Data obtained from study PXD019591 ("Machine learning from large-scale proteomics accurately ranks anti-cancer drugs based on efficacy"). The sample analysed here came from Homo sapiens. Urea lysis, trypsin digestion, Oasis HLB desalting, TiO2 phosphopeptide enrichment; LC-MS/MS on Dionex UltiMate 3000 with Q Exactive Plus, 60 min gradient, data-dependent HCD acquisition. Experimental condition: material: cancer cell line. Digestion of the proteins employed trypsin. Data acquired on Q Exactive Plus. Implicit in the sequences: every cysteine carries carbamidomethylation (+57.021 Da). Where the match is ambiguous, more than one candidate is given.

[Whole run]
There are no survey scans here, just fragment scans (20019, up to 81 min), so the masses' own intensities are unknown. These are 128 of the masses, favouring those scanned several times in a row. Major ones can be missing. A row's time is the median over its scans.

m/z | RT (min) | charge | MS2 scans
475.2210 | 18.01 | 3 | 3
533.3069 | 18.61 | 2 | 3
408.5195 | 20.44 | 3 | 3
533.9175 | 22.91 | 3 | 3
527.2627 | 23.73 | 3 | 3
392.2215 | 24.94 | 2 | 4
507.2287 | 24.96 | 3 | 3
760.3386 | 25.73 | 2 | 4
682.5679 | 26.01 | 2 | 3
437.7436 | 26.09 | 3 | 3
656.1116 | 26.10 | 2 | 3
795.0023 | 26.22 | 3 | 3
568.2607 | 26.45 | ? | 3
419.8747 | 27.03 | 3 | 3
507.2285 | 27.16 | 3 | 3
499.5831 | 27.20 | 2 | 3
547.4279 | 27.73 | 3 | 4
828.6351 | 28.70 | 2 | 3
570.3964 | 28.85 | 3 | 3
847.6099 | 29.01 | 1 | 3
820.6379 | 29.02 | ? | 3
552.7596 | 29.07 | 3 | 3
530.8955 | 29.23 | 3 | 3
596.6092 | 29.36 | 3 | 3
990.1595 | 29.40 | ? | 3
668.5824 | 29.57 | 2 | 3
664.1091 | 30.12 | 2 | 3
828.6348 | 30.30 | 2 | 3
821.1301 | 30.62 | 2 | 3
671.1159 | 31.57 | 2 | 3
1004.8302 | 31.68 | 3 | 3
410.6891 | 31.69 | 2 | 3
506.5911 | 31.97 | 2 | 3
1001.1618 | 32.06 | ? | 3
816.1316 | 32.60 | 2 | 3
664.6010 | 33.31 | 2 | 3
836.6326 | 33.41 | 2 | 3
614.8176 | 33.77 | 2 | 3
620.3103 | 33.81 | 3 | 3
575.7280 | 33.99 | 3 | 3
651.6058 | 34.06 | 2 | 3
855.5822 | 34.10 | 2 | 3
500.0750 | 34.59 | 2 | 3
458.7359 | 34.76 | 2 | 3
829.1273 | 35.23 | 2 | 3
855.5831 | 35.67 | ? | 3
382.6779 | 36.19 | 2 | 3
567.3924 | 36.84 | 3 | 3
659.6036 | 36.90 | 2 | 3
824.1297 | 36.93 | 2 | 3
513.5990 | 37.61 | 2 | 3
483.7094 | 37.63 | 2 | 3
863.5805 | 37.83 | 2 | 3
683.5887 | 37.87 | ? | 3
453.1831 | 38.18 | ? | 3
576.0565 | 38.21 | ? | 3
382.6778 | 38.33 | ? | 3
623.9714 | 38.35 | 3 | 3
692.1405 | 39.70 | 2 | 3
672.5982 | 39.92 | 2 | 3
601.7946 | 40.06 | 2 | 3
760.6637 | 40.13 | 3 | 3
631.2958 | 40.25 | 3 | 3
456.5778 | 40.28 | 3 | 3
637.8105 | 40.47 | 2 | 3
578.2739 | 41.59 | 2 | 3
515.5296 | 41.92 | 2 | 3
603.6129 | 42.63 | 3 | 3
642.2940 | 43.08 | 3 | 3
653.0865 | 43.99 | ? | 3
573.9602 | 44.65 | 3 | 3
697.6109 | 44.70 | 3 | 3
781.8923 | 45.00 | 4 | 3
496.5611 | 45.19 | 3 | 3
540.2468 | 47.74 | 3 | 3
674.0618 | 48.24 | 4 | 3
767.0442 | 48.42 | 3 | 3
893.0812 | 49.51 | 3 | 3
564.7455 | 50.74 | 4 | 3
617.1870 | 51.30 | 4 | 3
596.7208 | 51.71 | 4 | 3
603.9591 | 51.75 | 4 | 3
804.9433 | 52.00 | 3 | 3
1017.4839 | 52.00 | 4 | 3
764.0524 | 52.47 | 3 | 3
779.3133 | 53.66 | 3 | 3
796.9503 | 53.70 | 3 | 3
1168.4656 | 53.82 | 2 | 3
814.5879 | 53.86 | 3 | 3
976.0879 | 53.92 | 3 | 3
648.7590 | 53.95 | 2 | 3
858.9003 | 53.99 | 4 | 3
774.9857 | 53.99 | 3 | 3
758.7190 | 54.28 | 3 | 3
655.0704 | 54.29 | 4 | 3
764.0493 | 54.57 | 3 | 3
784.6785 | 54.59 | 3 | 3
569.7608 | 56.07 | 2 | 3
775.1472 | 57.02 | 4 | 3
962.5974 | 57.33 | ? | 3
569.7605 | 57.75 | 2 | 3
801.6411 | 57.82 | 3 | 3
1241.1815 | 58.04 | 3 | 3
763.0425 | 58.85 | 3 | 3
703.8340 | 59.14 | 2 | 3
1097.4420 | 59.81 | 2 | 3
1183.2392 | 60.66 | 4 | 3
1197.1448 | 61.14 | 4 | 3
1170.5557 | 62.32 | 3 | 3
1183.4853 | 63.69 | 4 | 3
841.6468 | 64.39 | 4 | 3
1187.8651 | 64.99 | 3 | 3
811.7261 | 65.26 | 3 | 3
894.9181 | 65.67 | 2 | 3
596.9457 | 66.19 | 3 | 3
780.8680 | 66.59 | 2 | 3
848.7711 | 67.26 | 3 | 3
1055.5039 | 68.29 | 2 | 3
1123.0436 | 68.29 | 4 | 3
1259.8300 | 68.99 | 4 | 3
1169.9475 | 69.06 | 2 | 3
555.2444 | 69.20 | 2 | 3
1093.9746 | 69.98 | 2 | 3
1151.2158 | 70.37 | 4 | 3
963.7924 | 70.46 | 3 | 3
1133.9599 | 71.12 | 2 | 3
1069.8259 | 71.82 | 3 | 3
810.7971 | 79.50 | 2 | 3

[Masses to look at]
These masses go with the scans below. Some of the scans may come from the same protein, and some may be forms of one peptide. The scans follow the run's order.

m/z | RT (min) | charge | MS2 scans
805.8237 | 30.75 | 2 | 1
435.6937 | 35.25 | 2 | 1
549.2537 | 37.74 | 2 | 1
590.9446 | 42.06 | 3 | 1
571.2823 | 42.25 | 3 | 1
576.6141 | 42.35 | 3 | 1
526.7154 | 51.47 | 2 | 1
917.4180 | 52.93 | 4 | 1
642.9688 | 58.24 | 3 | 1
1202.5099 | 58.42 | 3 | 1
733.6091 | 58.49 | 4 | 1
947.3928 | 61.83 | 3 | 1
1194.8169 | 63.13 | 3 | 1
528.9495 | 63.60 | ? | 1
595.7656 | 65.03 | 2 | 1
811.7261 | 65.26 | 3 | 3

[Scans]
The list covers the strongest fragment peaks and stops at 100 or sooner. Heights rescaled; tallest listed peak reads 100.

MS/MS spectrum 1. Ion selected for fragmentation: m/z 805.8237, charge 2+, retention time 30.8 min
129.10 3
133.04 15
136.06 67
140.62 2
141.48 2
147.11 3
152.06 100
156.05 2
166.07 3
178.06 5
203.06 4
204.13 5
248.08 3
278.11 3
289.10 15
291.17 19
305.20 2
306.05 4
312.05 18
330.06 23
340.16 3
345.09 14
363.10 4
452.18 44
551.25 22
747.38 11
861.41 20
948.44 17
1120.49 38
Top hit: unknown

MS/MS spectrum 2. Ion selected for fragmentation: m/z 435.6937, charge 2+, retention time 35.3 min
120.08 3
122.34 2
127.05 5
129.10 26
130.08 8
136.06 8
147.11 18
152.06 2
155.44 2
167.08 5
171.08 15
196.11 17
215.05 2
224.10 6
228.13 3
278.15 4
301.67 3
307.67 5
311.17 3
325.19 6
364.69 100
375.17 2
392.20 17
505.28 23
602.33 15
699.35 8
Top hit: TS[Phospho]PLNMK
Match probability: 85%
Other possibilities: T[Phospho]SPLNMK (prob. 10%)
Source protein: SWI/SNF-related matrix-associated actin-dependent regulator of chromatin subfamily A member 1 (SMARCA1, P28370)
Annotated peaks for the first candidate: y(1)-H2O at 129.10 | y(1)-NH3 at 130.08 | y(1) at 147.11 | b(2)-H3PO4 at 171.08 | y(2) at 278.15 | y(5)++ at 301.67 | int PLN at 325.19 | y(3)-NH3 at 375.17 | y(3) at 392.20 | y(4) at 505.28 | y(5) at 602.33

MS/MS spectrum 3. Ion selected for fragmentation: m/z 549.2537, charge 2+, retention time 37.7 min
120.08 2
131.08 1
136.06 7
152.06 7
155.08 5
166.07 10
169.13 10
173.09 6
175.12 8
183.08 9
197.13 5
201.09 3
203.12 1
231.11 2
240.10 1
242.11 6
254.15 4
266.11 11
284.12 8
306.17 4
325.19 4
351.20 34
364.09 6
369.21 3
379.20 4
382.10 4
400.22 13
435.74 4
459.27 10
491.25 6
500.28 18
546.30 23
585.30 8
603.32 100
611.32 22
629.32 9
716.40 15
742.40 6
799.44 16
Top hit: EAT[Phospho]LGSGNLR
Match probability: 99%
Source protein: MOB kinase activator 1A (MOB1A, Q9H8S9) (or a close relative)
Annotated peaks: a(2) at 173.09 | y(1) at 175.12 | b(2)-H2O at 183.08 | b(2) at 201.09 | b(3)-H3PO4 at 284.12 | b(3)-H2O at 364.09 | b(3) at 382.10 | y(8)-H3PO4++ at 400.22 | y(9)-H3PO4++ at 435.74 | y(4) at 459.27 | y(5) at 546.30 | y(6)-H2O at 585.30 | y(6) at 603.32 | y(7) at 716.40 | y(8)-H3PO4 at 799.44

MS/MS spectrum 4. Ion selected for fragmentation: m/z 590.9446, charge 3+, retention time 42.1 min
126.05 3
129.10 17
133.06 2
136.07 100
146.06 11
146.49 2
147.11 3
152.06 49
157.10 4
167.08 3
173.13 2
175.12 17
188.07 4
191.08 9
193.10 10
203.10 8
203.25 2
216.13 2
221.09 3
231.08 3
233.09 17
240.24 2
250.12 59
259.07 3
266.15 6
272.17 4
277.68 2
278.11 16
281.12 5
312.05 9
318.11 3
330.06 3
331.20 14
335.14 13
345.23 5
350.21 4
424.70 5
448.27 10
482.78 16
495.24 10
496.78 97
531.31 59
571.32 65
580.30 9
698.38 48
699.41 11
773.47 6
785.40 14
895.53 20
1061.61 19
Top hit: NYGYNPS[Phospho]PVKPEGLR
Match probability: 99%
Source protein: Histone-lysine N-methyltransferase SETDB1 (SETDB1, Q15047)
Annotated peaks: y(1) at 175.12 | int YG-CO at 193.10 | int YG at 221.09 | a(2) at 250.12 | b(2) at 278.11 | b(3)-NH3 at 318.11 | b(3) at 335.14 | y(3) at 345.23 | y(6)++ at 350.21 | y(8)++ at 448.27 | y(9)-H3PO4++ at 482.78 | y(10)-H3PO4++ at 531.31 | y(5) at 571.32 | y(10)++ at 580.30 | y(13)-H3PO4++ at 698.38 | y(6) at 699.41 | y(8) at 895.53 | y(10)-H3PO4 at 1061.61

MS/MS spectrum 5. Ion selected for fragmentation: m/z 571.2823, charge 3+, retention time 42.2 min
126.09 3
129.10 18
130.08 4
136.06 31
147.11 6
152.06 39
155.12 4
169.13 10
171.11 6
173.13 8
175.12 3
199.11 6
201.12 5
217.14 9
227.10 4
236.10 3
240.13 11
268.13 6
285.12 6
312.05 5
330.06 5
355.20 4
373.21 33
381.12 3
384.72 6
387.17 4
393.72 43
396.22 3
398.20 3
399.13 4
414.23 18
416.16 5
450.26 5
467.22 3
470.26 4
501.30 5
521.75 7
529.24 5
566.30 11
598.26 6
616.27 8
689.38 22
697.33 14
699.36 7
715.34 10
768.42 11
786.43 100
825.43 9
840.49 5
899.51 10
Top hit: LSQS[Phospho]MSVLPTSKPEK
Match probability: 70%
Other possibilities: LSQSMS[Phospho]VLPTSKPEK (prob. 25%)
Source protein: Rab11 family-interacting protein 1 (RAB11FIP1, Q6WKZ4)
Annotated peaks for the first candidate: y(1)-H2O at 129.10 | y(1) at 147.11 | int PT-CO at 171.11 | a(2) at 173.13 | int PT at 199.11 | b(2) at 201.12 | int PE at 227.10 | y(3)-H2O at 355.20 | y(3) at 373.21 | y(7)-H2O++ at 384.72 | y(7)++ at 393.72 | b(4)-H3PO4 at 398.20 | int PTSK at 414.23 | y(8)++ at 450.26 | y(4) at 501.30 | b(5)-H3PO4 at 529.24 | b(6)-H3PO4 at 616.27 | y(6) at 689.38 | b(7)-H3PO4 at 715.34 | y(7)-H2O at 768.42 | y(7) at 786.43 | y(8) at 899.51

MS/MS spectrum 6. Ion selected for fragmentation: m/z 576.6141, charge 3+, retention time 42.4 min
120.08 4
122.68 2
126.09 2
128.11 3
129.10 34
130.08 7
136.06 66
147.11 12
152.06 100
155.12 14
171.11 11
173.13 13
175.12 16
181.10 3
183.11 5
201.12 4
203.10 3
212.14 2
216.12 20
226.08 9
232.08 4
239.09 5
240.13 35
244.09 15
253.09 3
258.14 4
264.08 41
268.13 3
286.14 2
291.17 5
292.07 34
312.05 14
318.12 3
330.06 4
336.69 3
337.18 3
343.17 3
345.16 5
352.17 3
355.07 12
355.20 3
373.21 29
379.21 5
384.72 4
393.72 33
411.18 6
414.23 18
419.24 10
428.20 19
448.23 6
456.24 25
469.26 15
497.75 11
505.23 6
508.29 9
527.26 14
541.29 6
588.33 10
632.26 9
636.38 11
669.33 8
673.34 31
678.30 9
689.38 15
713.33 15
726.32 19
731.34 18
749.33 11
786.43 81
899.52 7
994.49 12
Top hit: LSQS[Phospho]M[Oxidation]SVLPTSKPEK
Match probability: 50%
Other possibilities: LSQSM[Oxidation]S[Phospho]VLPTSKPEK (prob. 35%); LS[Phospho]QSM[Oxidation]SVLPTSKPEK (prob. 15%)
Source protein: Rab11 family-interacting protein 1 (RAB11FIP1, Q6WKZ4)
Annotated peaks for the first candidate: y(1)-H2O at 129.10 | y(1)-NH3 at 130.08 | y(1) at 147.11 | a(2) at 173.13 | b(2)-H2O at 183.11 | b(2) at 201.12 | y(2)-H2O at 258.14 | int PTS-H2O at 268.13 | int PTS at 286.14 | y(3)-H2O at 355.20 | y(3) at 373.21 | y(7)-H2O++ at 384.72 | y(7)++ at 393.72 | int PTSK at 414.23 | y(5) at 588.33 | b(6)-H3PO4 at 632.26 | y(6) at 689.38 | b(7)-H3PO4 at 731.34 | y(7) at 786.43 | y(8) at 899.52

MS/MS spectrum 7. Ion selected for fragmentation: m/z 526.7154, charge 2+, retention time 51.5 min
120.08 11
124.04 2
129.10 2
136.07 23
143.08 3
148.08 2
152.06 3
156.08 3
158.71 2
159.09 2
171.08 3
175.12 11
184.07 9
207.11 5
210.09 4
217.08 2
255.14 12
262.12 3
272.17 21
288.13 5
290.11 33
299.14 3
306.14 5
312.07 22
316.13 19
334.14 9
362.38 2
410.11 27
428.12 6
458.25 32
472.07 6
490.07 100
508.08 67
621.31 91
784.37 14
Top hit: S[Phospho]TYYWPR
Match probability: 70%
Other possibilities: ST[Phospho]YYWPR (prob. 25%)
Source protein: G antigen 12G (GAGE12G, P0CL81) (or a close relative)
Annotated peaks for the first candidate: imm. Y at 136.07 | imm. W at 159.09 | b(2)-H3PO4 at 171.08 | y(1) at 175.12 | y(2)-NH3 at 255.14 | y(2) at 272.17 | b(3)-H3PO4 at 334.14 | y(3) at 458.25 | y(4) at 621.31 | y(5) at 784.37

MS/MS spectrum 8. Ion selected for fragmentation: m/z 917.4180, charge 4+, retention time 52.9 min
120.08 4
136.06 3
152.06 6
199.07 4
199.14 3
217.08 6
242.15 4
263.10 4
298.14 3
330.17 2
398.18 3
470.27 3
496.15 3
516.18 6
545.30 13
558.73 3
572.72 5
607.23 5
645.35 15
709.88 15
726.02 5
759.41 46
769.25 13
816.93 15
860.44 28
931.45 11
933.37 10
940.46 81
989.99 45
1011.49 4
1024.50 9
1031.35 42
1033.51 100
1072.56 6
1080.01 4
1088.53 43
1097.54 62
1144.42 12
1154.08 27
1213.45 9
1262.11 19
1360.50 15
Top hit: RGS[Phospho]DASDFDISEIQSVCSDVETVPQTHRPTPR
Match probability: 95%
Source protein: Dystonin (DST, Q03001)
Annotated peaks: imm. F at 120.08 | int SE-H2O at 199.07 | int SE at 217.08 | int IQ at 242.15 | int DF at 263.10 | int ISE at 330.17 | b(4)-H3PO4 at 398.18 | y(4) at 470.27 | b(4) at 496.15 | b(9)++ at 516.18 | y(9)++ at 545.30 | b(10)++ at 572.72 | b(11)-H2O++ at 607.23 | y(11)++ at 645.35 | y(12)++ at 709.88 | y(13)++ at 759.41 | b(7) at 769.25 | y(14)++ at 816.93 | y(15)++ at 860.44 | y(16)-H2O++ at 931.45 | b(9)-H3PO4 at 933.37 | y(16)++ at 940.46 | y(17)++ at 989.99 | y(18)-H2O++ at 1024.50 | b(9) at 1031.35 | y(18)++ at 1033.51 | y(9)-NH3 at 1072.56 | y(19)-H2O++ at 1088.53 | y(19)++ at 1097.54 | b(10) at 1144.42 | y(20)++ at 1154.08 | b(11)-H2O at 1213.45 | y(22)++ at 1262.11 | b(12) at 1360.50

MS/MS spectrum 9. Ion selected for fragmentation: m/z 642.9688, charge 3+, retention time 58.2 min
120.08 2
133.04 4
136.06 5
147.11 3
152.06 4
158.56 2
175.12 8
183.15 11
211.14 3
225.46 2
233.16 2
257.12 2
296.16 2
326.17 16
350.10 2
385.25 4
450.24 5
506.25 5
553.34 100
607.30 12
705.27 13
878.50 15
Top hit: S[Phospho]WHLTPSCPLDPAPLR
Match probability: 70%
Other possibilities: SWHLT[Phospho]PSCPLDPAPLR (prob. 20%)
Source protein: Interleukin-1 receptor-associated kinase 1 (IRAK1, P51617)
Annotated peaks for the first candidate: imm. C(cam) at 133.04 | y(1) at 175.12 | int PL-CO at 183.15 | int PL at 211.14 | y(6)-NH3++ at 326.17 | y(3) at 385.25 | b(4)-H3PO4 at 506.25 | y(5) at 553.34 | b(5)-H3PO4 at 607.30 | b(5) at 705.27 | y(8) at 878.50

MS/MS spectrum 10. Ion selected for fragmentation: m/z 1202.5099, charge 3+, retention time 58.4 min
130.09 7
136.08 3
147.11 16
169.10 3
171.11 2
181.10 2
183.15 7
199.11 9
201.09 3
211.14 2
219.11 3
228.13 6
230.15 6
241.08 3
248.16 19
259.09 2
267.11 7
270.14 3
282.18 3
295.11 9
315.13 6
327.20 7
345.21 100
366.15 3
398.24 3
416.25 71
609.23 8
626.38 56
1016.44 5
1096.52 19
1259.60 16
Top hit: YMAENPTAGVVQEEEEDNLEYDS[Phospho]DGNPIAPTK
Match probability: 90%
Source protein: ATP-dependent RNA helicase DDX42 (DDX42, Q86XP3)
Annotated peaks: y(1)-NH3 at 130.09 | imm. Y at 136.08 | y(1) at 147.11 | int AP at 169.10 | int PT-CO at 171.11 | int PT-H2O at 181.10 | int PI-CO at 183.15 | int PT at 199.11 | int AE at 201.09 | int PI at 211.14 | int VQ at 228.13 | y(2)-H2O at 230.15 | int EE-H2O at 241.08 | y(2) at 248.16 | int EE at 259.09 | a(2) at 267.11 | int PTA at 270.14 | int PIA at 282.18 | b(2) at 295.11 | int AEN at 315.13 | y(3)-H2O at 327.20 | y(3) at 345.21 | b(3) at 366.15 | y(4)-H2O at 398.24 | y(4) at 416.25 | b(5) at 609.23 | y(6) at 626.38 | b(10)-H2O at 1016.44 | y(11)-H3PO4 at 1096.52

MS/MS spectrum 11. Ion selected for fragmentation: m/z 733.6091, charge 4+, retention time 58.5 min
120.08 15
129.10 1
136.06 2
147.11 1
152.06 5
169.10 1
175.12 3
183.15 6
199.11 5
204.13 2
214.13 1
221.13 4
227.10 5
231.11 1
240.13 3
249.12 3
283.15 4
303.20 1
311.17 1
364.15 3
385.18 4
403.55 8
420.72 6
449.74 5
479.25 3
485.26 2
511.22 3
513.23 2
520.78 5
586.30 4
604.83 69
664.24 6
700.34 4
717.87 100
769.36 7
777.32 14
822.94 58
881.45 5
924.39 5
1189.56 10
Top hit: RGS[Phospho]GPEIFTFDPLPEPAAAPAGRPSASR
Match probability: 90%
Source protein: Radiation-inducible immediate-early gene IEX-1 (IER3, P46695)
Annotated peaks: imm. F at 120.08 | int PA at 169.10 | y(1) at 175.12 | int PE-CO at 199.11 | b(2) at 214.13 | int FT-CO at 221.13 | int PE at 227.10 | int FT-H2O at 231.11 | int PAA at 240.13 | int FT at 249.12 | int PAAA at 311.17 | int TFD at 364.15 | y(13)+++ at 403.55 | y(9)++ at 449.74 | y(10)++ at 485.26 | int FTFD at 511.22 | b(9)++ at 513.23 | y(11)++ at 520.78 | y(13)++ at 604.83 | b(6) at 664.24 | b(13)-H3PO4++ at 700.34 | y(15)++ at 717.87 | b(7) at 777.32 | y(17)++ at 822.94 | y(9)-NH3 at 881.45 | b(8) at 924.39 | b(11)-H3PO4 at 1189.56

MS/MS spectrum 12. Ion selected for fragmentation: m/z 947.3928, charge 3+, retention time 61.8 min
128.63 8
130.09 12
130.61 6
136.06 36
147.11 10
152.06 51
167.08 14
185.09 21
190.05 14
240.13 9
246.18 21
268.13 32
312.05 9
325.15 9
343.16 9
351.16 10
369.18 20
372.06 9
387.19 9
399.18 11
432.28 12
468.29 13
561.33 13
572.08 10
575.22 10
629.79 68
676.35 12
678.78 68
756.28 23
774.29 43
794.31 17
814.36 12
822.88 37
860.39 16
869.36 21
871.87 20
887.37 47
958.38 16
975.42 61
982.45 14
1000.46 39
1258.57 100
Top hit: DSGSDTAS[Phospho]AIIPSTTPSVDS[Phospho]DDESVVK
Match probability: 30%
Other possibilities: DSGS[Phospho]DTASAIIPSTTPSVDS[Phospho]DDESVVK (prob. 25%); DS[Phospho]GSDTASAIIPSTTPSVDS[Phospho]DDESVVK (prob. 20%); DSGSDT[Phospho]ASAIIPSTTPSVDS[Phospho]DDESVVK (prob. 15%)
Source protein: Rab11 family-interacting protein 1 (RAB11FIP1, Q6WKZ4)
Annotated peaks for the first candidate: y(1)-NH3 at 130.09 | y(1) at 147.11 | int PS-H2O at 167.08 | int PS at 185.09 | y(2) at 246.18 | y(7)-H2O++ at 387.19 | int PSVD at 399.18 | y(4) at 432.28 | y(5) at 561.33 | y(12)-H3PO4++ at 629.79 | y(6) at 676.35 | y(12)++ at 678.78 | b(9)-H3PO4 at 774.29 | y(16)-H3PO4++ at 822.88 | y(8)-H3PO4 at 860.39 | y(16)++ at 871.87 | b(10)-H3PO4 at 887.37 | y(8) at 958.38 | y(9)-H3PO4 at 975.42 | b(11)-H3PO4 at 1000.46 | y(12)-H3PO4 at 1258.57

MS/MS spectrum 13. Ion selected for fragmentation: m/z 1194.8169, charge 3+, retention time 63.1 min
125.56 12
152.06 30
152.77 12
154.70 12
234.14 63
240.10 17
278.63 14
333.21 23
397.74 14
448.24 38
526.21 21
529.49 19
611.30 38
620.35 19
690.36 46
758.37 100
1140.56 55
Top hit: DCLHPEDYDTLQEENDETAS[Phospho]PADVFYDVSK
Match probability: 45%
Other possibilities: DCLHPEDYDTLQEENDET[Phospho]ASPADVFYDVSK (prob. 5%)
Source protein: Dystonin (DST, Q03001), if the peptide is right
Annotated peaks for the first candidate: y(2) at 234.14 | y(3) at 333.21 | y(4) at 448.24 | b(4) at 526.21 | y(5) at 611.30 | y(6) at 758.37 | y(10) at 1140.56

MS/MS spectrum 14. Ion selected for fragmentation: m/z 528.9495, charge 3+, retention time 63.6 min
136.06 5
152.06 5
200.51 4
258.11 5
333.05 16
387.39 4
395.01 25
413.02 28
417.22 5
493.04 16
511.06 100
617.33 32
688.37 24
Top hit: DGLQLAADIASLQNR
Match probability: 60%
Source protein: Vacuolar ATPase assembly protein VMA22 (VMA22, Q96NT0), if the peptide is right
Annotated peaks: int AAD at 258.11 | y(3) at 417.22 | y(5) at 617.33 | y(6) at 688.37

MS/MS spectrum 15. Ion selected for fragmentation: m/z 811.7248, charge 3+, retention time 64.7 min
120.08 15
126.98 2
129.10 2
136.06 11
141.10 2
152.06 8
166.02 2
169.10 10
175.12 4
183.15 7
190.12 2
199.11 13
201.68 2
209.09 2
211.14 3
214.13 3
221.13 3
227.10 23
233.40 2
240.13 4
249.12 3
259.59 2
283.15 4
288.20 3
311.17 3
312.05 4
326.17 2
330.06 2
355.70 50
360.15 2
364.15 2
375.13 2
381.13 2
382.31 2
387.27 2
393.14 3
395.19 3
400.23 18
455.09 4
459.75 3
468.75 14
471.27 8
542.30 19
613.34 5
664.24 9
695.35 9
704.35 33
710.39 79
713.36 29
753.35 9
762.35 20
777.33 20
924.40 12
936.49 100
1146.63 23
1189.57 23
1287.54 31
Relative to scan 11, this peptide measures about 498.25 Da lighter. Shared peaks include scan 11's b(2), b(6), b(7), b(8) and y(1). Shifted by that mass, divided by the ion's charge: scan 11's y(13)++ to 355.70 (y(8)++ here), y(15)++ to 468.75 (y(10)++ here).
Top hit: RGS[Phospho]GPEIFTFDPLPEPAAAPAGR
Match probability: 99%
Source protein: Radiation-inducible immediate-early gene IEX-1 (IER3, P46695)
Annotated peaks: imm. F at 120.08 | int PA-CO at 141.10 | int PA at 169.10 | y(1) at 175.12 | int PL-CO at 183.15 | int PE-CO at 199.11 | int PE-H2O at 209.09 | int PL at 211.14 | b(2) at 214.13 | int FT-CO at 221.13 | int PE at 227.10 | int PAA at 240.13 | int FT at 249.12 | b(5)-NH3++ at 259.59 | b(3)-H3PO4 at 283.15 | int PAAA at 311.17 | int DPL at 326.17 | y(8)++ at 355.70 | int FDP at 360.15 | int TFD at 364.15 | b(3) at 381.13 | int PEPA at 395.19 | y(4) at 400.23 | y(10)-H2O++ at 459.75 | y(10)++ at 468.75 | y(5) at 471.27 | y(6) at 542.30 | y(7) at 613.34 | b(6) at 664.24 | y(8) at 710.39 | b(7) at 777.33 | b(8) at 924.40 | y(10) at 936.49 | y(12) at 1146.63 | b(11)-H3PO4 at 1189.57 | b(11) at 1287.54

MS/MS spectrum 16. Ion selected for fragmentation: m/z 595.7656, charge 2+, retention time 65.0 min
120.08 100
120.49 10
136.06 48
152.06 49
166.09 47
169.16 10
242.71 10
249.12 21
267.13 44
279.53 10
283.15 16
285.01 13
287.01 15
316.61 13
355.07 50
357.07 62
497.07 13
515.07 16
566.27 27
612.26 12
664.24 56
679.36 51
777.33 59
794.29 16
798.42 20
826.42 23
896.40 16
Top hit: RGS[Phospho]GPEIFTF
Match probability: 99%
Source protein: Radiation-inducible immediate-early gene IEX-1 (IER3, P46695)
Annotated peaks: imm. F at 120.08 | y(1) at 166.09 | y(2)-H2O at 249.12 | y(2) at 267.13 | b(3)-H3PO4 at 283.15 | b(6)-H3PO4 at 566.27 | b(6) at 664.24 | b(7)-H3PO4 at 679.36 | b(7) at 777.33 | b(8)-H3PO4 at 826.42

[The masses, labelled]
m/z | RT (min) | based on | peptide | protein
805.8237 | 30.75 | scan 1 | unlabelled | -
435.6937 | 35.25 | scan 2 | TS[Phospho]PLNMK (site uncertain) | SMARCA1
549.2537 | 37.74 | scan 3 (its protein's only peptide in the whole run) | EAT[Phospho]LGSGNLR | MOB1A (or a close relative) (rests on one peptide)
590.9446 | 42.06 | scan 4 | NYGYNPS[Phospho]PVKPEGLR | SETDB1
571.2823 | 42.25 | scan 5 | LSQS[Phospho]MSVLPTSKPEK (site uncertain) | RAB11FIP1
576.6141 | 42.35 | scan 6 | LSQS[Phospho]M[Oxidation]SVLPTSKPEK (site uncertain) | RAB11FIP1
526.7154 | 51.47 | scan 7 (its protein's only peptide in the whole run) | S[Phospho]TYYWPR (site uncertain) | GAGE12G (or a close relative) (rests on one peptide)
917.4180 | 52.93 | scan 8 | RGS[Phospho]DASDFDISEIQSVCSDVETVPQTHRPTPR | DST
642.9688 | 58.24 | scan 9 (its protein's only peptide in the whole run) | S[Phospho]WHLTPSCPLDPAPLR (site uncertain) | IRAK1 (rests on one peptide)
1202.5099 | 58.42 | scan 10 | YMAENPTAGVVQEEEEDNLEYDS[Phospho]DGNPIAPTK | DDX42
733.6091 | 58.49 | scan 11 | RGS[Phospho]GPEIFTFDPLPEPAAAPAGRPSASR | IER3
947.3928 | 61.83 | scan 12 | DSGSDTAS[Phospho]AIIPSTTPSVDS[Phospho]DDESVVK (site uncertain) | RAB11FIP1
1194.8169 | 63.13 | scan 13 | DCLHPEDYDTLQEENDETAS[Phospho]PADVFYDVSK (only a guess) | DST, if the peptide is right
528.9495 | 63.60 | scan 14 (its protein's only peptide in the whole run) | DGLQLAADIASLQNR (uncertain) | VMA22, if the peptide is right (rests on one peptide)
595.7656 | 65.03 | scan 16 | RGS[Phospho]GPEIFTF | IER3
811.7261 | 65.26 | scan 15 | RGS[Phospho]GPEIFTFDPLPEPAAAPAGR | IER3

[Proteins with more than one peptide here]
- Scans 5, 6 and 12: 2 peptides of Rab11 family-interacting protein 1 (RAB11FIP1, Q6WKZ4). These scans cover residues 183-209 and 231-245 of its 1283 residues.
- Scans 11, 15 and 16: 3 peptides of Radiation-inducible immediate-early gene IEX-1 (IER3, P46695). These scans cover residues 29-56 of its 156 residues.